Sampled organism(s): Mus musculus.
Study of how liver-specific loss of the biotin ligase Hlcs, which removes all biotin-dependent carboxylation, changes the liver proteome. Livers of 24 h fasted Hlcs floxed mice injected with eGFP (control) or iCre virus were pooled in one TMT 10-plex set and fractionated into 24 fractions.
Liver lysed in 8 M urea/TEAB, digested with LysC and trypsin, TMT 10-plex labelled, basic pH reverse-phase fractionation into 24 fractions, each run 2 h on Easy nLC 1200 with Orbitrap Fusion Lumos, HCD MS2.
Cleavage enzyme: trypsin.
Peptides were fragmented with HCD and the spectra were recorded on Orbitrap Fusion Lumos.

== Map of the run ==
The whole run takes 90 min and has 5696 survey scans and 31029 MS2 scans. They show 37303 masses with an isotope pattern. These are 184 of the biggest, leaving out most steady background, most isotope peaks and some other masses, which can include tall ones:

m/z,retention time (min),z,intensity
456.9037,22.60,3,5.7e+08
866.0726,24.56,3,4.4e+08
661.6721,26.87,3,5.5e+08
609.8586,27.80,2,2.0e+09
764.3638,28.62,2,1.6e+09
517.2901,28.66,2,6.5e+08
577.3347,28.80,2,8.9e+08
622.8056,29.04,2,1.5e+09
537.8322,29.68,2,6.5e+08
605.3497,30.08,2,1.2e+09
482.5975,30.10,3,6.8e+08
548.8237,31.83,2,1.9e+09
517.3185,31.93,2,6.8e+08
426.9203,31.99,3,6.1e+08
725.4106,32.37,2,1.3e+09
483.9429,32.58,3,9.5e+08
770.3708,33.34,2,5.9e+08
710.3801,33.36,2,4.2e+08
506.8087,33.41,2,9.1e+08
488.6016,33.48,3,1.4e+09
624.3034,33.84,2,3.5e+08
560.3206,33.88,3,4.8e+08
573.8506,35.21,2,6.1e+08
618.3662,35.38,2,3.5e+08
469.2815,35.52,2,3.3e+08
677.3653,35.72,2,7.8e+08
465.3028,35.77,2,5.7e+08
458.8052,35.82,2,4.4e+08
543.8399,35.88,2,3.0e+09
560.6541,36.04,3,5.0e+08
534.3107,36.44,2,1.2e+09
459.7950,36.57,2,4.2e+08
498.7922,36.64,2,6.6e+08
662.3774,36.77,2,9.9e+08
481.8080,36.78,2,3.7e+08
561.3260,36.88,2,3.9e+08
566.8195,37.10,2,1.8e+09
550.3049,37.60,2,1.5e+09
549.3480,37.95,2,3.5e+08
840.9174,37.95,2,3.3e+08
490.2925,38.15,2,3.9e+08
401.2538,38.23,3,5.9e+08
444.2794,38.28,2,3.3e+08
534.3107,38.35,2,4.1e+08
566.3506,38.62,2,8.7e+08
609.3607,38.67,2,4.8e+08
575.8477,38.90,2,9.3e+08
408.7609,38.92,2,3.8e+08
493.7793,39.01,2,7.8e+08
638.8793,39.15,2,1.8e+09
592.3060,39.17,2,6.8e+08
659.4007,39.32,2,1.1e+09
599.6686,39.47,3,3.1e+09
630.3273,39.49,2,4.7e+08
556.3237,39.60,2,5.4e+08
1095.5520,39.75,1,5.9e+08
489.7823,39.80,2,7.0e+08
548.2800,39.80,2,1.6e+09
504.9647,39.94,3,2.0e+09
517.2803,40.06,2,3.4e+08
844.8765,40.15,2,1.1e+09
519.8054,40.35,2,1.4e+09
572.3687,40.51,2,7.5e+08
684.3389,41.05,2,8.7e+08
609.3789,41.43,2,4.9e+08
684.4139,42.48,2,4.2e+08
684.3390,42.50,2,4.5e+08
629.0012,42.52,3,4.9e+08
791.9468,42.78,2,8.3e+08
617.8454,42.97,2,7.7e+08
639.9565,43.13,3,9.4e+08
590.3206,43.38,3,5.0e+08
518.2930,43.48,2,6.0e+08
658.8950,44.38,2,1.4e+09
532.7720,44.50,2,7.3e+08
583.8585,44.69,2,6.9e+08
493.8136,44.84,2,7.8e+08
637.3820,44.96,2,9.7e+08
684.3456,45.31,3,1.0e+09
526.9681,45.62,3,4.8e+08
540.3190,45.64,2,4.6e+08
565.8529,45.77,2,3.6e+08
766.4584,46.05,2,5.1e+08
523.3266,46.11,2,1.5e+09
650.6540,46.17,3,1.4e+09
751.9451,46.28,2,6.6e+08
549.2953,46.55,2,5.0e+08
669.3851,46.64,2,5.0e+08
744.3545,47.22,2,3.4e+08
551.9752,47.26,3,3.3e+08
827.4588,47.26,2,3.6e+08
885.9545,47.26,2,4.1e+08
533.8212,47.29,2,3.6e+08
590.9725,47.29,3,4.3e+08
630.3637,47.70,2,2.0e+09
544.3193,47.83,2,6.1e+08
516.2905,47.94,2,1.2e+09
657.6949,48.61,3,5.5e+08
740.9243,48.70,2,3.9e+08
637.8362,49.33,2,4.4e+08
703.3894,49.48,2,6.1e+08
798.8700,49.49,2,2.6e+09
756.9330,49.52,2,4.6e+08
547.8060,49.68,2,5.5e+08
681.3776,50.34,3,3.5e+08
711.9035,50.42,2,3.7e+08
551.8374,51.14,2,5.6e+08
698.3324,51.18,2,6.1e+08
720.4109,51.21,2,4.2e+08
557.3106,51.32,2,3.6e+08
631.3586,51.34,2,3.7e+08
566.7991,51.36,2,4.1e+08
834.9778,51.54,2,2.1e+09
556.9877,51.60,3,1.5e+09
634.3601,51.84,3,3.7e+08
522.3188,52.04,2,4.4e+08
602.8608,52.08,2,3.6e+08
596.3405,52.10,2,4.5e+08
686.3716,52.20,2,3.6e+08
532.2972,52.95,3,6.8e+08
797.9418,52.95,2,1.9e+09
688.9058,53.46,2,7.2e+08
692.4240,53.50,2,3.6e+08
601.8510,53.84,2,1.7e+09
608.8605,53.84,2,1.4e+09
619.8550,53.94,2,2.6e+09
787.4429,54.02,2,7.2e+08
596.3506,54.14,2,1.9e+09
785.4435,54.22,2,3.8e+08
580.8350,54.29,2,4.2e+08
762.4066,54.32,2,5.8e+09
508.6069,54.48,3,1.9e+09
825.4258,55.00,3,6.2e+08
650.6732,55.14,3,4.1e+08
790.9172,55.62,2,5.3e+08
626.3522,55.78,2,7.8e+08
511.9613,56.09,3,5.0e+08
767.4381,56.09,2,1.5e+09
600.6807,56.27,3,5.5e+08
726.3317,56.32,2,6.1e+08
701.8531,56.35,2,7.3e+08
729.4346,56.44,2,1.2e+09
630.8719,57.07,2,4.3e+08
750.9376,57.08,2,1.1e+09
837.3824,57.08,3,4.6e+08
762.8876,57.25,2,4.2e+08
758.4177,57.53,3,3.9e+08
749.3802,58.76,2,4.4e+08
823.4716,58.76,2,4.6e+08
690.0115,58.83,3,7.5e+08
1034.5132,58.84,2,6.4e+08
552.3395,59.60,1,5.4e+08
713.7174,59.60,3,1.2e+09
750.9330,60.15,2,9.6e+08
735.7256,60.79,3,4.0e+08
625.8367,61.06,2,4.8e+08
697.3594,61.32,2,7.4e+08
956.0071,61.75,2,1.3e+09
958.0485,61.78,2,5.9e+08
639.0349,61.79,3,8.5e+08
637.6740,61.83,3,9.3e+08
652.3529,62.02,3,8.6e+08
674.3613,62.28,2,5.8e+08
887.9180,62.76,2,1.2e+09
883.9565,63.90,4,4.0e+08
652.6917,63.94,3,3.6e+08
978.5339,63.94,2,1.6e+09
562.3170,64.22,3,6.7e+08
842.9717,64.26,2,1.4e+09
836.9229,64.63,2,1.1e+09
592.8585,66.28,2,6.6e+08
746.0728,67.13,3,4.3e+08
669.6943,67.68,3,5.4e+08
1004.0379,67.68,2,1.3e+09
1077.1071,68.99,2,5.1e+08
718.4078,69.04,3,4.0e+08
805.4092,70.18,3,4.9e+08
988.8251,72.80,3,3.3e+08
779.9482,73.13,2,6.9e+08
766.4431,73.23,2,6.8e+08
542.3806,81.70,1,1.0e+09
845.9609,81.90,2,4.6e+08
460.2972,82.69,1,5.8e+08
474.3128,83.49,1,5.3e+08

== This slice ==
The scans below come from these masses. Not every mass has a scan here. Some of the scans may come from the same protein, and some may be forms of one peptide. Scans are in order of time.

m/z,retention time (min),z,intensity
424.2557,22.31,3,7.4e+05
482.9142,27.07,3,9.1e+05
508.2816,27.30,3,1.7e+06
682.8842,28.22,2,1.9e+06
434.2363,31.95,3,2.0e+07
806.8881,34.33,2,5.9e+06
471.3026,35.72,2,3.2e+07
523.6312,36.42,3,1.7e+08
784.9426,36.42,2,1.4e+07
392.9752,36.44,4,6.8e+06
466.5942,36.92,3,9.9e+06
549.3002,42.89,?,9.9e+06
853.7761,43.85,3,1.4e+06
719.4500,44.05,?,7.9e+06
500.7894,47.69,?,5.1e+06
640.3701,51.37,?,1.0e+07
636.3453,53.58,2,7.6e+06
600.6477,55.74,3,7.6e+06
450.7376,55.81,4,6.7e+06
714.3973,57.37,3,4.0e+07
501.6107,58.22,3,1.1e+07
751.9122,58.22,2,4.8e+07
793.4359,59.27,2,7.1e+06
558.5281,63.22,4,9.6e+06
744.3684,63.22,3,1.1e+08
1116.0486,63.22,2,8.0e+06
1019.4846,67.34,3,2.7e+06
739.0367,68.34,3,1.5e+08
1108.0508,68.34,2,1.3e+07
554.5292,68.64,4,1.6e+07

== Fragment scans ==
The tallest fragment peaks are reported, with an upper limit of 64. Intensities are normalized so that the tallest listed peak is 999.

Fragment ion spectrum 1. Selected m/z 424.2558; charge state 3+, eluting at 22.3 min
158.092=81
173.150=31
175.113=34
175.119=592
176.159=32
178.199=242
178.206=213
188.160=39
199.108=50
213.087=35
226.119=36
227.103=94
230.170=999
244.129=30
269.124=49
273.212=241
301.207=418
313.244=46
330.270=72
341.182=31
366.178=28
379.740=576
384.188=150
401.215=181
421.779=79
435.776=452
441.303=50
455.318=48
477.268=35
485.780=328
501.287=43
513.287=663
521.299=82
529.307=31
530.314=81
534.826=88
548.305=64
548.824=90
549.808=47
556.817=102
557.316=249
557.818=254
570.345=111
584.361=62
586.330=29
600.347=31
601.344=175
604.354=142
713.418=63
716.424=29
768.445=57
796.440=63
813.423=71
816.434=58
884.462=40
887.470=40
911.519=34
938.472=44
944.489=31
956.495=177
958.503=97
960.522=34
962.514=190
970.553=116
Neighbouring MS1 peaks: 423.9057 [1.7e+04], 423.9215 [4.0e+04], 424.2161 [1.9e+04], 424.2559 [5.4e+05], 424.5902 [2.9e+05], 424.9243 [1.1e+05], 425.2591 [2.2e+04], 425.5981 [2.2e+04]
Likeliest peptide: (+229.16)-APDK(+229.16)PER
How sure: highly likely
Other possibilities: none close
From: Dedicator of cytokinesis protein 4 (Dock4, P59764)
Peaks accounted for: 158.09 -> y_1-NH3 | 175.12 -> y_1 | 199.11 -> int(PE-CO) | 213.09 -> int(PD) | 227.10 -> int(PE) | 230.17 -> whole tag | 273.21 -> a_1 | 301.21 -> b_1 | 379.74 -> y_4++ | 384.19 -> y_3-NH3 | 401.22 -> y_3 | 435.78 -> b_4++ | 455.32 -> int(K(+229.16)P) | 477.27 -> y_6-NH3++ | 485.78 -> y_6++ | 513.29 -> b_3 | 548.82 -> b_6++ | 570.35 -> int(PDK(+229.16)) | 584.36 -> int(K(+229.16)PE) | 796.44 -> int(PDK(+229.16)PE) | 970.55 -> y_6

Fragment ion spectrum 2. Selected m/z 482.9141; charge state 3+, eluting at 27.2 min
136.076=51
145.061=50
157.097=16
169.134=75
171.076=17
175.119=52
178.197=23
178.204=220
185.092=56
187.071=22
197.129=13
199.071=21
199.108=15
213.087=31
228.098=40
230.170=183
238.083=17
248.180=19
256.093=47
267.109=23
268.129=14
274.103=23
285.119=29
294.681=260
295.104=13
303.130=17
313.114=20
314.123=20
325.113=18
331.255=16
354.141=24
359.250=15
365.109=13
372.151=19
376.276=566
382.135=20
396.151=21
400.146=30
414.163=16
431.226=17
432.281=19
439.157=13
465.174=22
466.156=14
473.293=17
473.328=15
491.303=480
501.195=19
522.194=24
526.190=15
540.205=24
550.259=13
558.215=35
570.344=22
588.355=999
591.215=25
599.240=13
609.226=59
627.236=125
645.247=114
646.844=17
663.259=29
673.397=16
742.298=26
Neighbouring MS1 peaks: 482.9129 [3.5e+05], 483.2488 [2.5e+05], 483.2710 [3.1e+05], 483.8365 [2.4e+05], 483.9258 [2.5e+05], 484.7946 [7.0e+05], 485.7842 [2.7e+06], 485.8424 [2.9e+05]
Likeliest peptide: no peptide assigned

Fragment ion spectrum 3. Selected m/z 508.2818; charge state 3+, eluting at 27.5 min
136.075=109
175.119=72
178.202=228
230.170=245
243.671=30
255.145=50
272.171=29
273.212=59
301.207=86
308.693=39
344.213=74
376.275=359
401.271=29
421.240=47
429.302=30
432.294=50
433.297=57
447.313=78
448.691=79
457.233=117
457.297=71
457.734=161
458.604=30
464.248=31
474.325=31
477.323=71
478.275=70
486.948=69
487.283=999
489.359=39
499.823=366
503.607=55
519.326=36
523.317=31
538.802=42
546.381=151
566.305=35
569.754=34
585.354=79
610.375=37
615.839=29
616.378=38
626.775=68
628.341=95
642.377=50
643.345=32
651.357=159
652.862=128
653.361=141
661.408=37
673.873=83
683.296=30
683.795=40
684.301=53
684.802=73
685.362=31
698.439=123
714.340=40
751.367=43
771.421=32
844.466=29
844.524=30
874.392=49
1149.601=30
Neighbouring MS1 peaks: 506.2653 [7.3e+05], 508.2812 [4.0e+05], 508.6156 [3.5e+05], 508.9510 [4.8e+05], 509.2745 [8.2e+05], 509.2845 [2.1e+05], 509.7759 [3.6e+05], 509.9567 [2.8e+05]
Likeliest peptide: (+229.16)-NIQGEQM(+15.99)TK(+229.16)
How sure: highly likely
Other possibilities: none close
From: F-BAR and double SH3 domains protein 2 (Fchsd2, Q3USJ8)
Peaks accounted for: 230.17 -> whole tag | 344.21 -> b_1 | 376.28 -> y_1 | 429.30 -> a_2 | 457.30 -> b_2 | 477.32 -> y_2 | 486.95 -> parent-CH4SO+++ | 585.35 -> b_3 | 642.38 -> b_4 | 771.42 -> b_5

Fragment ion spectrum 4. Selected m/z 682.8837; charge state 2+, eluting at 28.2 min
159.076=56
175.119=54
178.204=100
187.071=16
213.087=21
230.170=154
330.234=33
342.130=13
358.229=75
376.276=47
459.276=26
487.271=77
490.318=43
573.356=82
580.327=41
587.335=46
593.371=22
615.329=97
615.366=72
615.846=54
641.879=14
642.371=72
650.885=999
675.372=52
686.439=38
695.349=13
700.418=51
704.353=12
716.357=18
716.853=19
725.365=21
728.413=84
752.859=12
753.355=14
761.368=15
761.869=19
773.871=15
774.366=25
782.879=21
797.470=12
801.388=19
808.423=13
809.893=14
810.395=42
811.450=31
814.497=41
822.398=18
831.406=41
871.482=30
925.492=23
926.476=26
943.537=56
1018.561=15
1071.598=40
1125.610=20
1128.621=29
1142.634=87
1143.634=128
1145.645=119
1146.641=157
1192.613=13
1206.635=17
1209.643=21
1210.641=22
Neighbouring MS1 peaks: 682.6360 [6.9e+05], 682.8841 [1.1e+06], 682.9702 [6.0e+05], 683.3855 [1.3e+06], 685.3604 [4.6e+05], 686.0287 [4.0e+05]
Likeliest peptide: (+229.16)-QEQLM(+15.99)NK(+229.16)
How sure: highly likely
Other possibilities: none close
From: Small ribosomal subunit protein uS15m (Mrps15, Q9DC71)
Peaks accounted for: 230.17 -> whole tag | 330.23 -> a_1 | 358.23 -> b_1 | 376.28 -> y_1 | 459.28 -> a_2 | 487.27 -> b_2 | 490.32 -> y_2 | 573.36 -> y_3-CH4SO | 587.34 -> a_3 | 615.33 -> b_3 | 650.89 -> parent-CH4SO++ | 686.44 -> y_4-CH4SO | 700.42 -> a_4 | 728.41 -> b_4 | 811.45 -> b_5-CH4SO | 814.50 -> y_5-CH4SO | 925.49 -> b_6-CH4SO | 943.54 -> y_6-CH4SO

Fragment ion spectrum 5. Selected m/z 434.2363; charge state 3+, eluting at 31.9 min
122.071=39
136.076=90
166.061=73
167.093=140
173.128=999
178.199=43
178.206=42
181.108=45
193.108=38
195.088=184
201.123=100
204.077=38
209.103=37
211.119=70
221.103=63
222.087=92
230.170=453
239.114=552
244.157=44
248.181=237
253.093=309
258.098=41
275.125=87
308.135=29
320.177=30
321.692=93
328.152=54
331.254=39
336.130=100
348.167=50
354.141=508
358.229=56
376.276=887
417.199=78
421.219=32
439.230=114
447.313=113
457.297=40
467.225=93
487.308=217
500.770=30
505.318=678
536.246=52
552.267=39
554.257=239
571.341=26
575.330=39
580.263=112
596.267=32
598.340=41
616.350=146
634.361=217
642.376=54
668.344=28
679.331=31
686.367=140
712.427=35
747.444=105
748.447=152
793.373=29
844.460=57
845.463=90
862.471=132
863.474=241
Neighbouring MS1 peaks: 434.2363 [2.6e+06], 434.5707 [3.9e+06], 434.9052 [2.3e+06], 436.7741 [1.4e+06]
Likeliest peptide: SITHDIEEK(+229.16)
How sure: almost certain
Other possibilities: none close
From: Septin-9 (Septin9, Q80UG5)
Peaks accounted for: 173.13 -> a_2 | 201.12 -> b_2 | 211.12 -> int(TH-CO) | 221.10 -> int(TH-H2O) | 230.17 -> whole tag | 239.11 -> int(TH) | 244.16 -> y_2-H2O++ | 253.09 -> int(HD) | 336.13 -> int(THD-H2O) | 354.14 -> int(THD) | 376.28 -> y_1 | 421.22 -> b_4-H2O | 439.23 -> b_4 | 467.23 -> int(ITHD) | 487.31 -> y_2-H2O | 505.32 -> y_2 | 536.25 -> b_5-H2O | 554.26 -> b_5 | 616.35 -> y_3-H2O | 634.36 -> y_3 | 747.44 -> y_4 | 844.46 -> y_5-H2O | 862.47 -> y_5

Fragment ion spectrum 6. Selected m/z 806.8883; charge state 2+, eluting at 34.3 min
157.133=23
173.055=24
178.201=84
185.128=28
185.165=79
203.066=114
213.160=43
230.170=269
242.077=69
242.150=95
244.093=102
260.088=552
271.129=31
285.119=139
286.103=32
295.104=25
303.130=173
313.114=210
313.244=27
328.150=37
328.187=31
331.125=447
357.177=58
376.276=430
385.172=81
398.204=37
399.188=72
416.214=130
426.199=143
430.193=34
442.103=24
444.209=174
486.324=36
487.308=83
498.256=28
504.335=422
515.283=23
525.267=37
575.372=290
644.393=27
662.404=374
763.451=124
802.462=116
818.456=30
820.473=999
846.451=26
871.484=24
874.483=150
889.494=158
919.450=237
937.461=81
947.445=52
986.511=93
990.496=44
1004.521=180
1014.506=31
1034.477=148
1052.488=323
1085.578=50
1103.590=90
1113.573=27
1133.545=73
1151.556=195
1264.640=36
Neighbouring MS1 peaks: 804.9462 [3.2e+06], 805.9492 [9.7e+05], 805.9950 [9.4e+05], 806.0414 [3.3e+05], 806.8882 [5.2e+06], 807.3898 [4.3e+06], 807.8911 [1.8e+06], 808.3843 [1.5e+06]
Likeliest peptide: no peptide assigned

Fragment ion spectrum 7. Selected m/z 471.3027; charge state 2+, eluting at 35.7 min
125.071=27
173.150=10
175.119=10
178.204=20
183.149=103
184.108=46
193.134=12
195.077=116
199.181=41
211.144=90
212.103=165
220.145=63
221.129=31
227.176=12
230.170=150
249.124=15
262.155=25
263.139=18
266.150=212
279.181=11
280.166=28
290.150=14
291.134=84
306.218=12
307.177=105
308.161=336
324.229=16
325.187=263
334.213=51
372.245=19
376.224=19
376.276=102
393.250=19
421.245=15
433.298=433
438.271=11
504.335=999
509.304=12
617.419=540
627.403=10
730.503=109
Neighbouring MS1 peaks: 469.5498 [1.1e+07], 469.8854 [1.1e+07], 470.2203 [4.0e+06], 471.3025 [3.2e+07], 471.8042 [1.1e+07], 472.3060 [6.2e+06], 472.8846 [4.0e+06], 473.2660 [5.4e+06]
Likeliest peptide: NPLIAGK(+229.16)
How sure: almost certain
Other possibilities: none close
From: Small nuclear ribonucleoprotein Sm D2 (Snrpd2, P62317)
Peaks accounted for: 183.15 -> int(PL-CO) | 184.11 -> a_2 | 195.08 -> b_2-NH3 | 199.18 -> int(LI-CO) | 211.14 -> int(PL) | 212.10 -> b_2 | 227.18 -> int(LI) | 230.17 -> whole tag | 307.18 -> b_3-H2O | 308.16 -> b_3-NH3 | 324.23 -> int(PLI) | 325.19 -> b_3 | 376.28 -> y_1 | 421.25 -> b_4-NH3 | 433.30 -> y_2 | 438.27 -> b_4 | 504.34 -> y_3 | 509.30 -> b_5 | 617.42 -> y_4 | 730.50 -> y_5

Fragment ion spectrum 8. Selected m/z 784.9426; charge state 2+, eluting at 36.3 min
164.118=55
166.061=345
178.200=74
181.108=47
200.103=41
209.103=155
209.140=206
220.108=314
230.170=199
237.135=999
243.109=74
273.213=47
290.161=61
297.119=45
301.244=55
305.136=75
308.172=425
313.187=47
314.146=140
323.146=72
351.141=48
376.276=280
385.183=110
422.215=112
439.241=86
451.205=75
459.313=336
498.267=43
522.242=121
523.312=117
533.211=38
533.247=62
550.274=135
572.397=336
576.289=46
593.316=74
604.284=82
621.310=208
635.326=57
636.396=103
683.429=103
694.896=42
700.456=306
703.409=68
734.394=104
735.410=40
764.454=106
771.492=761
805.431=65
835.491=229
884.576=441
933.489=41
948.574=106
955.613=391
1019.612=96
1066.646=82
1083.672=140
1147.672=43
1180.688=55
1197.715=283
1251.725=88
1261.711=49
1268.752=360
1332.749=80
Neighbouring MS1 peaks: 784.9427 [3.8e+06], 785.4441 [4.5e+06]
Likeliest peptide: VHANQAIAQLM(+15.99)K(+229.16)
How sure: almost certain
Other possibilities: none close
From: Bile acid-CoA:amino acid N-acyltransferase (Baat, Q91X34)
Peaks accounted for: 209.14 -> a_2 | 230.17 -> whole tag | 237.14 -> b_2 | 290.16 -> b_3-H2O | 308.17 -> b_3 | 313.19 -> int(QAI) | 314.15 -> int(ANQ) | 323.15 -> int(HAN) | 376.28 -> y_1 | 385.18 -> int(ANQA) | 422.22 -> b_4 | 451.21 -> int(HANQ) | 459.31 -> y_2-CH4SO | 523.31 -> y_2 | 533.25 -> b_5-NH3 | 550.27 -> b_5 | 572.40 -> y_3-CH4SO | 593.32 -> a_6 | 604.28 -> b_6-NH3 | 621.31 -> b_6 | 636.40 -> y_3 | 700.46 -> y_4-CH4SO | 703.41 -> y_11-CH4SO++ | 734.39 -> b_7 | 735.41 -> y_11++ | 764.45 -> y_4 | 771.49 -> y_5-CH4SO | 805.43 -> b_8 | 835.49 -> y_5 | 884.58 -> y_6-CH4SO | 933.49 -> b_9 | 948.57 -> y_6 | 955.61 -> y_7-CH4SO | 1019.61 -> y_7 | 1083.67 -> y_8-CH4SO | 1147.67 -> y_8 | 1197.72 -> y_9-CH4SO | 1261.71 -> y_9 | 1268.75 -> y_10-CH4SO | 1332.75 -> y_10

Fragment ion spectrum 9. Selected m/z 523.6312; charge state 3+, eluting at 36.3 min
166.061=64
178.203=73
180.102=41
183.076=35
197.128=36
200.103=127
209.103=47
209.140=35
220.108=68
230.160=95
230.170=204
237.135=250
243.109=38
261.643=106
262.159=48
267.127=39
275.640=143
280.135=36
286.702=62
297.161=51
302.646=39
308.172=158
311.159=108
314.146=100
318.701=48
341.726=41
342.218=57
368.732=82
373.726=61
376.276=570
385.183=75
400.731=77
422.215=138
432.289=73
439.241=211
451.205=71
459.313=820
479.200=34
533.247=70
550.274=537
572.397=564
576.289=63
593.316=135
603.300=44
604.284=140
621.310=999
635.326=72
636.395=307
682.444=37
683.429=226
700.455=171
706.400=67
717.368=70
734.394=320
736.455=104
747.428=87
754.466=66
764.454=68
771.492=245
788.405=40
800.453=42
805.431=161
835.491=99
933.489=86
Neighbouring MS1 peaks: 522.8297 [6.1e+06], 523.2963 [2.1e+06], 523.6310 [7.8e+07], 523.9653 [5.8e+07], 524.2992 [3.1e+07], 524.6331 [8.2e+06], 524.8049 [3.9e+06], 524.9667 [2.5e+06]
Same neutral mass as scan 8, in a different charge state and at about the same time. The peaks in common include scan 8's b_6, b_7, b_8, b_9, y_1, y_3, y_4 and y_5.
Likeliest peptide: VHANQAIAQLM(+15.99)K(+229.16)
How sure: almost certain
Other possibilities: none close
From: Bile acid-CoA:amino acid N-acyltransferase (Baat, Q91X34)
Peaks accounted for: 200.10 -> int(QA) | 209.10 -> int(HA) | 209.14 -> a_2 | 230.16 -> y_2-CH4SO++ | 230.17 -> whole tag | 237.14 -> b_2 | 243.11 -> int(NQ) | 262.16 -> y_2++ | 267.13 -> b_5-NH3++ | 275.64 -> b_5++ | 286.70 -> y_3-CH4SO++ | 302.65 -> b_6-NH3++ | 308.17 -> b_3 | 311.16 -> b_6++ | 314.15 -> int(ANQ) | 318.70 -> y_3++ | 376.28 -> y_1 | 385.18 -> int(ANQA) | 422.22 -> b_4 | 451.21 -> int(HANQ) | 459.31 -> y_2-CH4SO | 533.25 -> b_5-NH3 | 550.27 -> b_5 | 572.40 -> y_3-CH4SO | 593.32 -> a_6 | 603.30 -> b_6-H2O | 604.28 -> b_6-NH3 | 621.31 -> b_6 | 636.40 -> y_3 | 700.46 -> y_4-CH4SO | 706.40 -> a_7 | 717.37 -> b_7-NH3 | 734.39 -> b_7 | 747.43 -> y_4-NH3 | 764.45 -> y_4 | 771.49 -> y_5-CH4SO | 788.41 -> b_8-NH3 | 805.43 -> b_8 | 835.49 -> y_5 | 933.49 -> b_9

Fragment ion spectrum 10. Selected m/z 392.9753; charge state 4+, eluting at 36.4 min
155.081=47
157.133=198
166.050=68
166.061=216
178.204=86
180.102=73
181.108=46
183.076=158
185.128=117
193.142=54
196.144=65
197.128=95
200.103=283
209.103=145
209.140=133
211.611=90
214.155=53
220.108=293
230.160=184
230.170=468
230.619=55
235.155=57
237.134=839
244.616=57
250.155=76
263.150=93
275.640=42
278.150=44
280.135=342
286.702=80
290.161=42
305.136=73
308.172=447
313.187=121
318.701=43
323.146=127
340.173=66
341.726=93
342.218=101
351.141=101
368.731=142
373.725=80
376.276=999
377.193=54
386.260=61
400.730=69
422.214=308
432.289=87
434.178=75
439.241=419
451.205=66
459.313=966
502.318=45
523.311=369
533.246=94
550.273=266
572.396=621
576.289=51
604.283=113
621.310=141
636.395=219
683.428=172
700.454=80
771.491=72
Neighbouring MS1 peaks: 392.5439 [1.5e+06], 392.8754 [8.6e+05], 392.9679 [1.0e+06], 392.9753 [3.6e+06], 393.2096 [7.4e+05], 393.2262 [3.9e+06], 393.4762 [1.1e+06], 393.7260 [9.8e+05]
The same neutral mass as scan 9, at another charge and at about the same time. Recurring here: that scan's b_3, b_4, b_5, b_5++, b_6, y_1, y_3 and y_3++.
Likeliest peptide: VHANQAIAQLM(+15.99)K(+229.16)
How sure: almost certain
Other possibilities: none close
From: Bile acid-CoA:amino acid N-acyltransferase (Baat, Q91X34)
Peaks accounted for: 209.14 -> a_2 | 211.61 -> b_4++ | 230.17 -> whole tag | 237.13 -> b_2 | 275.64 -> b_5++ | 286.70 -> y_3-CH4SO++ | 290.16 -> b_3-H2O | 308.17 -> b_3 | 313.19 -> int(QAI) | 318.70 -> y_3++ | 323.15 -> int(HAN) | 376.28 -> y_1 | 422.21 -> b_4 | 451.21 -> int(HANQ) | 459.31 -> y_2-CH4SO | 523.31 -> y_2 | 533.25 -> b_5-NH3 | 550.27 -> b_5 | 572.40 -> y_3-CH4SO | 604.28 -> b_6-NH3 | 621.31 -> b_6 | 636.40 -> y_3 | 700.45 -> y_4-CH4SO | 771.49 -> y_5-CH4SO

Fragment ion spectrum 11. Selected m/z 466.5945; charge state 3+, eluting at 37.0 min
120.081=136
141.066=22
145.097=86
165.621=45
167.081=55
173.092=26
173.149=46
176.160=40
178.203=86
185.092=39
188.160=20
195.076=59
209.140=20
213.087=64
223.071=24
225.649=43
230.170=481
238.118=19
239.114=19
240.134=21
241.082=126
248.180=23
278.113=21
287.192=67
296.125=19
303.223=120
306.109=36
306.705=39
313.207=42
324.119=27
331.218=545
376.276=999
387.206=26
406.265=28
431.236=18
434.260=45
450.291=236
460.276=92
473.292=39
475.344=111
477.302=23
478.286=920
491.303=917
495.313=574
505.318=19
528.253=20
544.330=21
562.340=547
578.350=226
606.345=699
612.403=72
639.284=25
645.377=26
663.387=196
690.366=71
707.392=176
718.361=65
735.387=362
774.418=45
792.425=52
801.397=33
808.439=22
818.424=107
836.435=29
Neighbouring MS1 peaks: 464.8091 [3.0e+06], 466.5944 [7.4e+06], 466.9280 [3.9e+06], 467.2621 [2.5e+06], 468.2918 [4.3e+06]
Likeliest peptide: (+229.16)-TFQETADK(+229.16)
How sure: almost certain
Other possibilities: none close
From: Bile acid-CoA:amino acid N-acyltransferase (Baat, Q91X34)
Peaks accounted for: 120.08 -> imm F | 145.10 -> int(TA-CO) | 173.09 -> int(TA) | 230.17 -> whole tag | 303.22 -> a_1 | 331.22 -> b_1 | 376.28 -> y_1 | 450.29 -> a_2 | 460.28 -> b_2-H2O | 473.29 -> y_2-H2O | 478.29 -> b_2 | 491.30 -> y_2 | 544.33 -> y_3-H2O | 562.34 -> y_3 | 578.35 -> a_3 | 606.35 -> b_3 | 645.38 -> y_4-H2O | 663.39 -> y_4 | 707.39 -> a_4 | 718.36 -> b_4-NH3 | 735.39 -> b_4 | 774.42 -> y_5-H2O | 792.43 -> y_5 | 808.44 -> a_5 | 818.42 -> b_5-H2O | 836.44 -> b_5

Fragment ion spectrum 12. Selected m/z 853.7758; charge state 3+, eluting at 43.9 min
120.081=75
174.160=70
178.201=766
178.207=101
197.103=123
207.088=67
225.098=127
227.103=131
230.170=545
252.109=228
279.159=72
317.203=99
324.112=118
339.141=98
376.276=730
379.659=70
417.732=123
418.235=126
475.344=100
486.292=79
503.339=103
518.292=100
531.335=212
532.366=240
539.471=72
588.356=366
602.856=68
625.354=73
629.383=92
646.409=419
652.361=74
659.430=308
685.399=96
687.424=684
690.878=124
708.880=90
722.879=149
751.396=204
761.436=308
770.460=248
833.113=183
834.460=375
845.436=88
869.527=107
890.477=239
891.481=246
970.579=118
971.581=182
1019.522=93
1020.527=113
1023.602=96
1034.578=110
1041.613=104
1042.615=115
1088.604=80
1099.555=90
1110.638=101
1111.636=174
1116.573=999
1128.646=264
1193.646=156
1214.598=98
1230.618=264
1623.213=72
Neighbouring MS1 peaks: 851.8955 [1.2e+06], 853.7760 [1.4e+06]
Likeliest peptide: (+229.16)-STIGVM(+15.99)VTASHNPEEDNGVK(+229.16)
How sure: almost certain
Other possibilities: none close
From: Phosphoacetylglucosamine mutase (Pgm3, Q9CYR6)
Peaks accounted for: 197.10 -> int(SH-CO) | 207.09 -> int(SH-H2O) | 225.10 -> int(SH) | 227.10 -> int(PE) | 230.17 -> whole tag | 252.11 -> int(HN) | 317.20 -> b_1 | 339.14 -> int(SHN) | 376.28 -> y_1 | 475.34 -> y_2 | 503.34 -> a_3 | 531.34 -> b_3 | 532.37 -> y_3 | 588.36 -> b_4 | 629.38 -> y_4-NH3 | 646.41 -> y_4 | 659.43 -> a_5 | 687.42 -> b_5 | 761.44 -> y_5 | 770.46 -> b_6-CH4SO | 834.46 -> b_6 | 869.53 -> b_7-CH4SO | 890.48 -> y_6 | 891.48 -> y_6 M+1 | 970.58 -> b_8-CH4SO | 1019.52 -> y_7 | 1020.53 -> y_7 M+1 | 1034.58 -> b_8 | 1041.61 -> b_9-CH4SO | 1042.62 -> b_9-CH4SO M+1 | 1099.56 -> y_8-NH3 | 1116.57 -> y_8 | 1128.65 -> b_10-CH4SO | 1230.62 -> y_9

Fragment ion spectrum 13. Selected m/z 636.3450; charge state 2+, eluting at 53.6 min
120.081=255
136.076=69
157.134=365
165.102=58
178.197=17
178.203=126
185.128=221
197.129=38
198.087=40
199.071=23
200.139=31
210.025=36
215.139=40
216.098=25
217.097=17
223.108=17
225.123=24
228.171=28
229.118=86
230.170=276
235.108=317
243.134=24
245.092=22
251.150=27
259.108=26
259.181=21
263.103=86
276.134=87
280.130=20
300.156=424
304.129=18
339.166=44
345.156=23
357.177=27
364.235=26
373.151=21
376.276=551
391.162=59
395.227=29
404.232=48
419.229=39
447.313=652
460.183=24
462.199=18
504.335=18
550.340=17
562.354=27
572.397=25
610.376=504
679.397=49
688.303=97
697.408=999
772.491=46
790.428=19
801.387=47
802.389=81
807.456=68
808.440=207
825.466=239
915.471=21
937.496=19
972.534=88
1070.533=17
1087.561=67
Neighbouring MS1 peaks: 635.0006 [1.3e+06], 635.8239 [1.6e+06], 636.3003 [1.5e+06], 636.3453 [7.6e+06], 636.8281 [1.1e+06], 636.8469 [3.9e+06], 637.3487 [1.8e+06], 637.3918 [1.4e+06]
Likeliest peptide: ALDFQSYAK(+229.16)
How sure: almost certain
Other possibilities: none close
From: 7-alpha-hydroxycholest-4-en-3-one 12-alpha-hydroxylase (Cyp8b1, O88962)
Peaks accounted for: 120.08 -> imm F | 136.08 -> imm Y | 157.13 -> a_2 | 185.13 -> b_2 | 198.09 -> int(QS-H2O) | 216.10 -> int(QS) | 229.12 -> int(LD) | 230.17 -> whole tag | 235.11 -> int(YA) | 263.10 -> int(DF) | 276.13 -> int(FQ) | 300.16 -> b_3 | 376.28 -> y_1 | 391.16 -> int(DFQ) | 404.23 -> y_5-H2O++ | 447.31 -> y_2 | 610.38 -> y_3 | 679.40 -> y_4-H2O | 697.41 -> y_4 | 807.46 -> y_5-H2O | 808.44 -> y_5-NH3 | 825.47 -> y_5 | 972.53 -> y_6 | 1070.53 -> y_7-NH3 | 1087.56 -> y_7

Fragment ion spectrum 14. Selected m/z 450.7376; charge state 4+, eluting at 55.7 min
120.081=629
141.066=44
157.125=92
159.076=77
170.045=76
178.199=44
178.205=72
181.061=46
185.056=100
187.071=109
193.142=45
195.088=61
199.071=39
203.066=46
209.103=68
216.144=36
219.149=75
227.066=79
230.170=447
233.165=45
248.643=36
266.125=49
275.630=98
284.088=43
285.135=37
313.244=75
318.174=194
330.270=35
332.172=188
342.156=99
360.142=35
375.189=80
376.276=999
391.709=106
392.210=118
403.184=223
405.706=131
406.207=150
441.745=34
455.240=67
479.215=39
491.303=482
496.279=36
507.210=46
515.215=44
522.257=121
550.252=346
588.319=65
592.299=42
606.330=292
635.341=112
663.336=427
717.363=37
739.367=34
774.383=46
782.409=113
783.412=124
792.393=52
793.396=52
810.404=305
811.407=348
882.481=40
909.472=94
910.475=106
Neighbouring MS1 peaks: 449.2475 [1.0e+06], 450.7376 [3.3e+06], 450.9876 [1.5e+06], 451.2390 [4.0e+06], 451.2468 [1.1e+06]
Likeliest peptide: AHGHFLFVVGEDDK(+229.16)
How sure: almost certain
Other possibilities: none close
From: Bile acid-CoA:amino acid N-acyltransferase (Baat, Q91X34)
Peaks accounted for: 120.08 -> imm F | 159.08 -> int(GE-CO) | 187.07 -> int(GE) | 195.09 -> int(HG) | 209.10 -> b_2 | 230.17 -> whole tag | 266.13 -> b_3 | 275.63 -> b_5++ | 285.14 -> int(HF) | 332.17 -> b_6++ | 342.16 -> int(GHF) | 375.19 -> a_4 | 376.28 -> y_1 | 403.18 -> b_4 | 405.71 -> b_7++ | 455.24 -> b_8++ | 479.22 -> int(HGHF) | 491.30 -> y_2 | 522.26 -> a_5 | 550.25 -> b_5 | 588.32 -> y_3-H2O | 606.33 -> y_3 | 635.34 -> a_6 | 663.34 -> b_6 | 717.36 -> y_4-H2O | 774.38 -> y_5-H2O | 782.41 -> a_7 | 792.39 -> y_5 | 793.40 -> y_5 M+1 | 810.40 -> b_7 | 909.47 -> b_8 | 910.48 -> b_8 M+1

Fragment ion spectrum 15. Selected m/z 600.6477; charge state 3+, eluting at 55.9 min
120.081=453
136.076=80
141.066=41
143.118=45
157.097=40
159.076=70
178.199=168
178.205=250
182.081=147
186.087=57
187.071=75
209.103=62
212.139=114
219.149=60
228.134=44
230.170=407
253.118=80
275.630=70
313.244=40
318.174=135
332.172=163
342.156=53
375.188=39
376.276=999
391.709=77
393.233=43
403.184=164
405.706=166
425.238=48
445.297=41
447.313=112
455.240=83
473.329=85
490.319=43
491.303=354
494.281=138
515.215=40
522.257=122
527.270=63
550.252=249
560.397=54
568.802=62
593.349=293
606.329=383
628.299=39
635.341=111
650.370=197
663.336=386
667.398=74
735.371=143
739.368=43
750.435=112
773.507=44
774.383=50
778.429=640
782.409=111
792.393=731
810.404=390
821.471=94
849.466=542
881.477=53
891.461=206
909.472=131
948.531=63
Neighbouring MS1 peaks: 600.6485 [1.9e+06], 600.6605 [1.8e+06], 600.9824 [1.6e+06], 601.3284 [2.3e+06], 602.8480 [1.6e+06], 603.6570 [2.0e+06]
The same neutral mass as scan 14, at another charge and at about the same time. Recurring here: that scan's b_7, b_7++, b_8, b_8++, y_1, y_2, y_3 and y_5.
Likeliest peptide: AHGHFLFVVGEDDK(+229.16)
How sure: almost certain
Other possibilities: none close
From: Bile acid-CoA:amino acid N-acyltransferase (Baat, Q91X34)
Peaks accounted for: 120.08 -> imm F | 157.10 -> int(VG) | 159.08 -> int(GE-CO) | 187.07 -> int(GE) | 209.10 -> b_2 | 230.17 -> whole tag | 275.63 -> b_5++ | 332.17 -> b_6++ | 342.16 -> int(GHF) | 375.19 -> a_4 | 376.28 -> y_1 | 403.18 -> b_4 | 405.71 -> b_7++ | 455.24 -> b_8++ | 491.30 -> y_2 | 522.26 -> a_5 | 550.25 -> b_5 | 606.33 -> y_3 | 635.34 -> a_6 | 663.34 -> b_6 | 735.37 -> y_4 | 774.38 -> y_5-H2O | 782.41 -> a_7 | 792.39 -> y_5 | 810.40 -> b_7 | 881.48 -> a_8 | 891.46 -> y_6 | 909.47 -> b_8

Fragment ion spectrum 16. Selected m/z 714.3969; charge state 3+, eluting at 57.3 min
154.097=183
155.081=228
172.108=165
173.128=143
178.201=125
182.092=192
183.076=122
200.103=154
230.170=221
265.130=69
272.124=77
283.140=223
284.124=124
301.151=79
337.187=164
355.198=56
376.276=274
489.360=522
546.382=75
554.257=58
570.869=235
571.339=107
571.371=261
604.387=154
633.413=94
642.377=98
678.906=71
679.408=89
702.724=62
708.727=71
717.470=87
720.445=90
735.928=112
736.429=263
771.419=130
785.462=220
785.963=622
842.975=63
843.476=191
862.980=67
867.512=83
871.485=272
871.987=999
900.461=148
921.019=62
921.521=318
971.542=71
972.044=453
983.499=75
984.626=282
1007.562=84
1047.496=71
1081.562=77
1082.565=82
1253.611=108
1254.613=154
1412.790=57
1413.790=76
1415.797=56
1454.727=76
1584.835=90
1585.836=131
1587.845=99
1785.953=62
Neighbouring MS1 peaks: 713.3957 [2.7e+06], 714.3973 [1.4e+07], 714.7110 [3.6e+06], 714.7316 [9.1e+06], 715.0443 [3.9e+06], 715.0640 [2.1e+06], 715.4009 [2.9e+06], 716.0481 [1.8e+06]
Likeliest peptide: QATVGDVNTDRPGLLDLK(+229.16)
How sure: almost certain
Other possibilities: none close
From: Acyl-CoA-binding protein (Dbi, P31786)
Peaks accounted for: 172.11 -> a_2 | 182.09 -> b_2-H2O | 183.08 -> b_2-NH3 | 200.10 -> b_2 | 230.17 -> whole tag | 272.12 -> int(VGD) | 283.14 -> b_3-H2O | 284.12 -> b_3-NH3 | 301.15 -> b_3 | 376.28 -> y_1 | 489.36 -> y_2 | 554.26 -> b_6-H2O | 570.87 -> y_8++ | 571.37 -> y_8++ M+1 | 604.39 -> y_3 | 678.91 -> y_10++ | 679.41 -> y_10++ M+1 | 708.73 -> parent-NH3+++ | 717.47 -> y_4 | 735.93 -> y_11++ | 785.46 -> y_12++ | 842.98 -> y_13++ | 862.98 -> y_14-NH3++ | 871.49 -> y_14++ | 921.02 -> y_15++ | 971.54 -> y_16++ | 984.63 -> y_7 | 1254.61 -> b_12

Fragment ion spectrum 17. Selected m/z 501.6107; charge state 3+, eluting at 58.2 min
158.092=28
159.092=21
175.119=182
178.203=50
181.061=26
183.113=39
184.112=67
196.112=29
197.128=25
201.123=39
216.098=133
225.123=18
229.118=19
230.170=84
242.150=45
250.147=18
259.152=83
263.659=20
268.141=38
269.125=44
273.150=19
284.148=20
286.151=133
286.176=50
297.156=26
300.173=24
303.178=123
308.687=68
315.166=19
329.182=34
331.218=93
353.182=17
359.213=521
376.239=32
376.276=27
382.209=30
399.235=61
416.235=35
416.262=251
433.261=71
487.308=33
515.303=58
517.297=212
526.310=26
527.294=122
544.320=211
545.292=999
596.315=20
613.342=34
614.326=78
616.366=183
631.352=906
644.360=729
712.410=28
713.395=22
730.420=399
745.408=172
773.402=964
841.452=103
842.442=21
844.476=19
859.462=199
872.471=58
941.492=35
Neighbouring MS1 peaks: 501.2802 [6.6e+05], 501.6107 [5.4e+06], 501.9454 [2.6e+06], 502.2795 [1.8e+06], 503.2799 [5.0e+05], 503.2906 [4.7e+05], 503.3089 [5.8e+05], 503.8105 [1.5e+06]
Likeliest peptide: (+229.16)-EWVEVSQLQR
How sure: almost certain
Other possibilities: none close
From: 7-alpha-hydroxycholest-4-en-3-one 12-alpha-hydroxylase (Cyp8b1, O88962)
Peaks accounted for: 158.09 -> y_1-NH3 | 159.09 -> imm W | 175.12 -> y_1 | 201.12 -> int(VE-CO) | 216.10 -> int(SQ) | 229.12 -> int(VE) | 230.17 -> whole tag | 242.15 -> int(QL) | 286.15 -> y_2-NH3 | 297.16 -> int(VSQ-H2O) | 303.18 -> y_2 | 315.17 -> int(VSQ) | 329.18 -> int(SQL) | 331.22 -> a_1 | 359.21 -> b_1 | 382.21 -> y_9+++ | 399.24 -> y_3-NH3 | 416.26 -> y_3 | 517.30 -> a_2 | 526.31 -> y_4-H2O | 527.29 -> y_4-NH3 | 544.32 -> y_4 | 545.29 -> b_2 | 613.34 -> y_5-H2O | 614.33 -> y_5-NH3 | 616.37 -> a_3 | 631.35 -> y_5 | 644.36 -> b_3 | 712.41 -> y_6-H2O | 713.40 -> y_6-NH3 | 730.42 -> y_6 | 745.41 -> a_4 | 773.40 -> b_4 | 841.45 -> y_7-H2O | 842.44 -> y_7-NH3 | 844.48 -> a_5 | 859.46 -> y_7 | 872.47 -> b_5 | 941.49 -> b_6-H2O

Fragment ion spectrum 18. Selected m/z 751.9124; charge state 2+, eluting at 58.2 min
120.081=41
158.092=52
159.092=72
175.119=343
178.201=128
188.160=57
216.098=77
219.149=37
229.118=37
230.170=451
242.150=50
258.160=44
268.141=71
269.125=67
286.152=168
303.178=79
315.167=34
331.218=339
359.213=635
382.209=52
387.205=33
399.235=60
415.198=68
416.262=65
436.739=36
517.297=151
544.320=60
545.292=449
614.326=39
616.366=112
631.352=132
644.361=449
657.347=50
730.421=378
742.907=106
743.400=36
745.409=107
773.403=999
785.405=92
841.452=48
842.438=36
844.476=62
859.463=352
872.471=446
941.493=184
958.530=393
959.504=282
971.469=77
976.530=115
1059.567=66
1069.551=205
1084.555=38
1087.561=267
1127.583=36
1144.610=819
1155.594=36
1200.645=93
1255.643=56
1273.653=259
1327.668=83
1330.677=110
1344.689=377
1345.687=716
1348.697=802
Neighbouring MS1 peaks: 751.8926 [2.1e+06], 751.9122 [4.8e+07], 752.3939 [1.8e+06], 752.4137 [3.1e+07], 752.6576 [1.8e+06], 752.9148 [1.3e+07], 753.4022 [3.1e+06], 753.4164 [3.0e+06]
Same neutral mass as scan 17, at another charge and at about the same time. Recurring here: scan 17's b_5, y_1, y_2, y_3, y_4, y_5, y_6 and y_7.
Likeliest peptide: (+229.16)-EWVEVSQLQR
How sure: almost certain
Other possibilities: none close
From: 7-alpha-hydroxycholest-4-en-3-one 12-alpha-hydroxylase (Cyp8b1, O88962)
Peaks accounted for: 158.09 -> y_1-NH3 | 159.09 -> imm W | 175.12 -> y_1 | 216.10 -> int(SQ) | 229.12 -> int(VE) | 230.17 -> whole tag | 242.15 -> int(QL) | 286.15 -> y_2-NH3 | 303.18 -> y_2 | 315.17 -> int(VSQ) | 331.22 -> a_1 | 359.21 -> b_1 | 399.24 -> y_3-NH3 | 415.20 -> int(WVE) | 416.26 -> y_3 | 517.30 -> a_2 | 544.32 -> y_4 | 545.29 -> b_2 | 614.33 -> y_5-NH3 | 616.37 -> a_3 | 631.35 -> y_5 | 644.36 -> b_3 | 730.42 -> y_6 | 742.91 -> parent-H2O++ | 743.40 -> parent-NH3++ | 745.41 -> a_4 | 773.40 -> b_4 | 841.45 -> y_7-H2O | 842.44 -> y_7-NH3 | 844.48 -> a_5 | 859.46 -> y_7 | 872.47 -> b_5 | 941.49 -> b_6-H2O | 958.53 -> y_8 | 959.50 -> b_6 | 1059.57 -> a_7 | 1069.55 -> b_7-H2O | 1087.56 -> b_7 | 1127.58 -> y_9-NH3 | 1144.61 -> y_9 | 1200.65 -> b_8

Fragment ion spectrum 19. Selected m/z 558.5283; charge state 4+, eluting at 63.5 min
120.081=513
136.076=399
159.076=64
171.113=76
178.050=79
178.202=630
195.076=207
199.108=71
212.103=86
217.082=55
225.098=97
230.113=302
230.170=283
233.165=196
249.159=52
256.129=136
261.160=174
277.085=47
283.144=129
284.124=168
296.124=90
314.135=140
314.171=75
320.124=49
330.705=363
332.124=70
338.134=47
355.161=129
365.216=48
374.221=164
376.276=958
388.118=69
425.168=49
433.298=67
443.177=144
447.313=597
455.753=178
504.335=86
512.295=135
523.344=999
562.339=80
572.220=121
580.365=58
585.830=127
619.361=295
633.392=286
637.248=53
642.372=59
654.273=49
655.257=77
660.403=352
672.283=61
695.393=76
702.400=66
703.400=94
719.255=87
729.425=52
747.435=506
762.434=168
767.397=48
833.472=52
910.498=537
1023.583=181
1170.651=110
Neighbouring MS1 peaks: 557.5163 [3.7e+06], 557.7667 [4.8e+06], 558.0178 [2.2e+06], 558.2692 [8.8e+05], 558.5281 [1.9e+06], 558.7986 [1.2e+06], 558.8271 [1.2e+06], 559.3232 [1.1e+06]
Likeliest peptide: TQPTDEEM(+15.99)LFIYSHFK(+229.16)
How sure: almost certain
Other possibilities: none close
From: Acyl-CoA-binding protein (Dbi, P31786)
Peaks accounted for: 120.08 -> imm F | 136.08 -> imm Y | 171.11 -> int(PT-CO) | 199.11 -> int(PT) | 212.10 -> b_2-H2O | 217.08 -> int(TD) | 225.10 -> int(SH) | 230.11 -> b_2 | 230.17 -> whole tag | 233.17 -> int(LF-CO) | 261.16 -> int(LF) | 277.09 -> int(EM(+15.99)) | 296.12 -> int(PTD-H2O) | 314.14 -> int(PTD) | 330.71 -> y_3++ | 365.22 -> y_4-H2O++ | 374.22 -> y_4++ | 376.28 -> y_1 | 443.18 -> int(PTDE) | 455.75 -> y_5++ | 512.30 -> y_6++ | 523.34 -> y_2 | 572.22 -> int(PTDEE) | 585.83 -> y_7++ | 642.37 -> y_8++ | 654.27 -> b_6-H2O | 655.26 -> b_6-NH3 | 660.40 -> y_3 | 672.28 -> b_6 | 719.26 -> int(PTDEEM(+15.99)) | 729.43 -> y_4-H2O | 747.44 -> y_4 | 910.50 -> y_5 | 1023.58 -> y_6 | 1170.65 -> y_7

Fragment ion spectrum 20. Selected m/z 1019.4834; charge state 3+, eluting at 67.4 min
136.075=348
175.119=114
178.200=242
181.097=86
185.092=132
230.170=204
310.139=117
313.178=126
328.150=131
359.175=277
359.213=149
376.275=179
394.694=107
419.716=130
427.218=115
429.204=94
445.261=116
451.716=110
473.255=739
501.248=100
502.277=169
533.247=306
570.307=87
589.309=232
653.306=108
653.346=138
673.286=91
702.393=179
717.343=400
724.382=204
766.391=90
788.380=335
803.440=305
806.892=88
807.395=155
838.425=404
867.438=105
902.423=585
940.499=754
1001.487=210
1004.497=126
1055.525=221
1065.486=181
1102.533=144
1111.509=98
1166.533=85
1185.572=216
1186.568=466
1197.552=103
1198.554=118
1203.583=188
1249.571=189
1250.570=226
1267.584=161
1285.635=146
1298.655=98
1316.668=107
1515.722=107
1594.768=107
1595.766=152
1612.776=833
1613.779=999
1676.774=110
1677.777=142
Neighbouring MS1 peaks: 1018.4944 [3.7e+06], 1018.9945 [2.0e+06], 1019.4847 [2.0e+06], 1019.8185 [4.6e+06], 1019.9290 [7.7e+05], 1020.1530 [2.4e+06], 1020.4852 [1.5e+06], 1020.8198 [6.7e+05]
Likeliest peptide: (+229.16)-ENPM(+15.99)ANYTTIPTEVMDHTISPFM(+15.99)R
How sure: almost certain
Other possibilities: none close
From: Sulfotransferase (Sult1a1, E9QNL5)
Peaks accounted for: 136.08 -> imm Y | 175.12 -> y_1 | 230.17 -> whole tag | 310.14 -> int(PTE-H2O) | 328.15 -> int(PTE) | 359.21 -> b_1 | 427.22 -> int(PTEV) | 445.26 -> a_2 | 473.26 -> b_2 | 502.28 -> y_4-CH4SO | 570.31 -> b_3 | 589.31 -> y_5-CH4SO | 653.31 -> y_5 | 653.35 -> b_4-CH4SO | 673.29 -> int(PTEVMD) | 702.39 -> y_6-CH4SO | 717.34 -> b_4 | 724.38 -> b_5-CH4SO | 766.39 -> y_6 | 788.38 -> b_5 | 803.44 -> y_7-CH4SO | 838.43 -> b_6-CH4SO | 867.44 -> y_7 | 902.42 -> b_6 | 940.50 -> y_8-CH4SO | 1001.49 -> b_7-CH4SO | 1004.50 -> y_8 | 1055.53 -> y_9-CH4SO | 1065.49 -> b_7 | 1102.53 -> b_8-CH4SO | 1166.53 -> b_8 | 1186.57 -> y_10-CH4SO | 1203.58 -> b_9-CH4SO | 1249.57 -> b_9-H2O | 1250.57 -> y_10 | 1267.58 -> b_9 | 1285.64 -> y_11-CH4SO | 1316.67 -> b_10-CH4SO | 1515.72 -> y_13-CH4SO | 1612.78 -> y_14-CH4SO | 1613.78 -> y_14-CH4SO M+1 | 1676.77 -> y_14 | 1677.78 -> y_14 M+1

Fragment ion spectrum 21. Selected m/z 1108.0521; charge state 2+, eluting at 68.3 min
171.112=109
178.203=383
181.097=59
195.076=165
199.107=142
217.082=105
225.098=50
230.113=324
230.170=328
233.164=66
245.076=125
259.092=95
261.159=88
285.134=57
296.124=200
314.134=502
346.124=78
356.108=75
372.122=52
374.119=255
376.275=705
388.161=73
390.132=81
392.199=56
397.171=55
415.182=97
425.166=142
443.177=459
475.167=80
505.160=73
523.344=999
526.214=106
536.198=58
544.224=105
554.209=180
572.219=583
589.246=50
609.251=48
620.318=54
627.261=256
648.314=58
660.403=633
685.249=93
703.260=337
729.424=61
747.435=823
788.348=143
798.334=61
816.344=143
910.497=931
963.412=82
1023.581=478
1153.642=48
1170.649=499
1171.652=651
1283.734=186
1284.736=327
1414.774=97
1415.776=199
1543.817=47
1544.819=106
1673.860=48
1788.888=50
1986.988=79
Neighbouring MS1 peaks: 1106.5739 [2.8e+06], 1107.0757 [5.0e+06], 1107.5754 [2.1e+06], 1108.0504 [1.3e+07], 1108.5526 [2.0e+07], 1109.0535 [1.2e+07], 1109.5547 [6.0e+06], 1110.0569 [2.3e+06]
Compared with scan 19, the neutral mass is about 15.99 Da lighter. The peaks in common include that scan's b_2, y_1, y_2, y_3, y_4, y_5, y_6 and y_7.
Likeliest peptide: TQPTDEEMLFIYSHFK(+229.16)
How sure: almost certain
Other possibilities: none close
From: Acyl-CoA-binding protein (Dbi, P31786)
Peaks accounted for: 171.11 -> int(PT-CO) | 181.10 -> int(PT-H2O) | 199.11 -> int(PT) | 217.08 -> int(TD) | 225.10 -> int(SH) | 230.11 -> b_2 | 230.17 -> whole tag | 233.16 -> int(LF-CO) | 245.08 -> int(DE) | 259.09 -> int(EE) | 261.16 -> int(LF) | 285.13 -> int(HF) | 296.12 -> int(PTD-H2O) | 314.13 -> int(PTD) | 346.12 -> int(TDE) | 356.11 -> int(DEE-H2O) | 372.12 -> int(EEM-H2O) | 374.12 -> int(DEE) | 376.28 -> y_1 | 388.16 -> int(YSH) | 390.13 -> int(EEM) | 392.20 -> int(MLF) | 443.18 -> int(PTDE) | 475.17 -> int(TDEE) | 505.16 -> int(DEEM) | 523.34 -> y_2 | 526.21 -> b_5-NH3 | 572.22 -> int(PTDEE) | 660.40 -> y_3 | 703.26 -> int(PTDEEM) | 729.42 -> y_4-H2O | 747.44 -> y_4 | 910.50 -> y_5 | 1023.58 -> y_6 | 1170.65 -> y_7 | 1171.65 -> y_7 M+1 | 1283.73 -> y_8 | 1414.77 -> y_9 | 1543.82 -> y_10

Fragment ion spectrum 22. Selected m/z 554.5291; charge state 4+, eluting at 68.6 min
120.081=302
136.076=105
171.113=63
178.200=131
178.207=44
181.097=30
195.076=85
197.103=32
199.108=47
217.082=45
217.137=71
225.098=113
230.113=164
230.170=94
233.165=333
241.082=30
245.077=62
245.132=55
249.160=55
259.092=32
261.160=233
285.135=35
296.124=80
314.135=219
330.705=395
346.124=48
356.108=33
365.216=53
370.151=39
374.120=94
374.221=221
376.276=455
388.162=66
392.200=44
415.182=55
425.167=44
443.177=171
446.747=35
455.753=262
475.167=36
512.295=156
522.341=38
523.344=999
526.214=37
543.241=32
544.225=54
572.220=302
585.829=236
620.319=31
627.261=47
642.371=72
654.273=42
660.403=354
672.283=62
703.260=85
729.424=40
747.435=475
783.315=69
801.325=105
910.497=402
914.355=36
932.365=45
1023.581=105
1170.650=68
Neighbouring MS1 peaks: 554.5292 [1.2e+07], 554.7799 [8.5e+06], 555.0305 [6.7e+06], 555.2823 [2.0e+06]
The same neutral mass as scan 21, in a different charge state and at about the same time. The peaks in common include that scan's b_2, y_1, y_2, y_3, y_4, y_5, y_6 and y_7.
Likeliest peptide: TQPTDEEMLFIYSHFK(+229.16)
How sure: almost certain
Other possibilities: none close
From: Acyl-CoA-binding protein (Dbi, P31786)
Peaks accounted for: 120.08 -> imm F | 136.08 -> imm Y | 171.11 -> int(PT-CO) | 181.10 -> int(PT-H2O) | 197.10 -> int(SH-CO) | 199.11 -> int(PT) | 217.08 -> int(TD) | 217.14 -> int(ML-CO) | 225.10 -> int(SH) | 230.11 -> b_2 | 230.17 -> whole tag | 233.17 -> int(LF-CO) | 241.08 -> int(EE-H2O) | 245.08 -> int(DE) | 245.13 -> int(ML) | 259.09 -> int(EE) | 261.16 -> int(LF) | 285.14 -> int(HF) | 296.12 -> int(PTD-H2O) | 314.14 -> int(PTD) | 330.71 -> y_3++ | 346.12 -> int(TDE) | 356.11 -> int(DEE-H2O) | 365.22 -> y_4-H2O++ | 370.15 -> int(YSH-H2O) | 374.12 -> int(DEE) | 374.22 -> y_4++ | 376.28 -> y_1 | 388.16 -> int(YSH) | 392.20 -> int(MLF) | 443.18 -> int(PTDE) | 446.75 -> y_5-H2O++ | 455.75 -> y_5++ | 475.17 -> int(TDEE) | 512.30 -> y_6++ | 523.34 -> y_2 | 526.21 -> b_5-NH3 | 543.24 -> b_5 | 572.22 -> int(PTDEE) | 585.83 -> y_7++ | 642.37 -> y_8++ | 654.27 -> b_6-H2O | 660.40 -> y_3 | 672.28 -> b_6 | 703.26 -> int(PTDEEM) | 729.42 -> y_4-H2O | 747.44 -> y_4 | 783.32 -> b_7-H2O | 801.33 -> b_7 | 910.50 -> y_5 | 914.36 -> b_8-H2O | 932.37 -> b_8 | 1023.58 -> y_6 | 1170.65 -> y_7

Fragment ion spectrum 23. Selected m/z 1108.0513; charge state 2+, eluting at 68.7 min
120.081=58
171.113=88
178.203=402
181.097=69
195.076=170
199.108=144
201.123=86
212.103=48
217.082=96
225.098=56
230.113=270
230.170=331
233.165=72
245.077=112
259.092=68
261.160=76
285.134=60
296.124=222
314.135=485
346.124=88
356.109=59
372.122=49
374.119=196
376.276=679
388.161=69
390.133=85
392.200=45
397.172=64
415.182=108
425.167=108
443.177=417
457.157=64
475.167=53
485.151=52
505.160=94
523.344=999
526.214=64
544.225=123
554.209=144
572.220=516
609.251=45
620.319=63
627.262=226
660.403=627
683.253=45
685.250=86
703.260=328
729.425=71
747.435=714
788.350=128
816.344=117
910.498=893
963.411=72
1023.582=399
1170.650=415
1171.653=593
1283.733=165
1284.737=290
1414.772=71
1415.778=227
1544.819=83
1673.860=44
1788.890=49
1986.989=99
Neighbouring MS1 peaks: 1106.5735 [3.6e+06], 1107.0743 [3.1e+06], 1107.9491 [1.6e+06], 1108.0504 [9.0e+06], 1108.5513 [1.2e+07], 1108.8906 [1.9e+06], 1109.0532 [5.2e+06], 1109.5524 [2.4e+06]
The same neutral mass as scan 22, in a different charge state and at about the same time. The peaks in common include that scan's b_2, y_1, y_2, y_3, y_4, y_5, y_6 and y_7.
Likeliest peptide: TQPTDEEMLFIYSHFK(+229.16)
How sure: almost certain
Other possibilities: none close
From: Acyl-CoA-binding protein (Dbi, P31786)
Peaks accounted for: 120.08 -> imm F | 171.11 -> int(PT-CO) | 181.10 -> int(PT-H2O) | 199.11 -> int(PT) | 212.10 -> b_2-H2O | 217.08 -> int(TD) | 225.10 -> int(SH) | 230.11 -> b_2 | 230.17 -> whole tag | 233.17 -> int(LF-CO) | 245.08 -> int(DE) | 259.09 -> int(EE) | 261.16 -> int(LF) | 285.13 -> int(HF) | 296.12 -> int(PTD-H2O) | 314.14 -> int(PTD) | 346.12 -> int(TDE) | 356.11 -> int(DEE-H2O) | 372.12 -> int(EEM-H2O) | 374.12 -> int(DEE) | 376.28 -> y_1 | 388.16 -> int(YSH) | 390.13 -> int(EEM) | 392.20 -> int(MLF) | 443.18 -> int(PTDE) | 475.17 -> int(TDEE) | 505.16 -> int(DEEM) | 523.34 -> y_2 | 526.21 -> b_5-NH3 | 572.22 -> int(PTDEE) | 660.40 -> y_3 | 703.26 -> int(PTDEEM) | 729.43 -> y_4-H2O | 747.44 -> y_4 | 910.50 -> y_5 | 1023.58 -> y_6 | 1170.65 -> y_7 | 1171.65 -> y_7 M+1 | 1283.73 -> y_8 | 1414.77 -> y_9

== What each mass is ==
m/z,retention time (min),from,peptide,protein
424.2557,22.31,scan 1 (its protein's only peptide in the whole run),(+229.16)-APDK(+229.16)PER,Dock4 (rests on one peptide)
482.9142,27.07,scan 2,unknown,-
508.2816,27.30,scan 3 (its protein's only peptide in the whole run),(+229.16)-NIQGEQM(+15.99)TK(+229.16),Fchsd2 (rests on one peptide)
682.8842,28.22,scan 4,(+229.16)-QEQLM(+15.99)NK(+229.16),Mrps15
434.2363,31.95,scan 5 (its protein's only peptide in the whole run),SITHDIEEK(+229.16),Septin9 (rests on one peptide)
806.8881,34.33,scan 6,unknown,-
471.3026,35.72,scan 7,NPLIAGK(+229.16),Snrpd2
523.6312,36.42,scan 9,VHANQAIAQLM(+15.99)K(+229.16),Baat
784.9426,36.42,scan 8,VHANQAIAQLM(+15.99)K(+229.16),Baat
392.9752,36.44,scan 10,VHANQAIAQLM(+15.99)K(+229.16),Baat
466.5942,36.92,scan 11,(+229.16)-TFQETADK(+229.16),Baat
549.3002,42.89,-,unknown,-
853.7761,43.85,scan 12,(+229.16)-STIGVM(+15.99)VTASHNPEEDNGVK(+229.16),Pgm3
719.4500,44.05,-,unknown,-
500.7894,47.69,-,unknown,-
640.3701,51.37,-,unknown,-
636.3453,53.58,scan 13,ALDFQSYAK(+229.16),Cyp8b1
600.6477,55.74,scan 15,AHGHFLFVVGEDDK(+229.16),Baat
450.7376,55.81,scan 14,AHGHFLFVVGEDDK(+229.16),Baat
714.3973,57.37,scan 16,QATVGDVNTDRPGLLDLK(+229.16),Dbi
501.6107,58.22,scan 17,(+229.16)-EWVEVSQLQR,Cyp8b1
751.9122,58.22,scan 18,(+229.16)-EWVEVSQLQR,Cyp8b1
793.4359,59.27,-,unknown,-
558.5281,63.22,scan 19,TQPTDEEM(+15.99)LFIYSHFK(+229.16),Dbi
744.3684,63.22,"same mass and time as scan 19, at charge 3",TQPTDEEM(+15.99)LFIYSHFK(+229.16),Dbi
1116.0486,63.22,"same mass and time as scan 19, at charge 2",TQPTDEEM(+15.99)LFIYSHFK(+229.16),Dbi
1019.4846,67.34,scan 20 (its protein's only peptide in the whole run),(+229.16)-ENPM(+15.99)ANYTTIPTEVMDHTISPFM(+15.99)R,Sult1a1 (rests on one peptide)
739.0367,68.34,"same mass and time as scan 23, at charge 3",TQPTDEEMLFIYSHFK(+229.16),Dbi
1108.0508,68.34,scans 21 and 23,TQPTDEEMLFIYSHFK(+229.16),Dbi
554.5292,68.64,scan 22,TQPTDEEMLFIYSHFK(+229.16),Dbi

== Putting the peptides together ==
- Scans 8, 9, 10, 11, 14 and 15: 3 peptides of Bile acid-CoA:amino acid N-acyltransferase (Baat, Q91X34). These scans cover residues 298-305, 316-329 and 335-346 of its 420 residues.
- Scans 13, 17 and 18: 2 peptides of 7-alpha-hydroxycholest-4-en-3-one 12-alpha-hydroxylase (Cyp8b1, O88962). These scans cover residues 95-103 and 224-233 of its 500 residues.
- Scans 16, 19, 21, 22 and 23: 2 peptides of Acyl-CoA-binding protein (Dbi, P31786). These scans cover residues 18-51 of its 87 residues.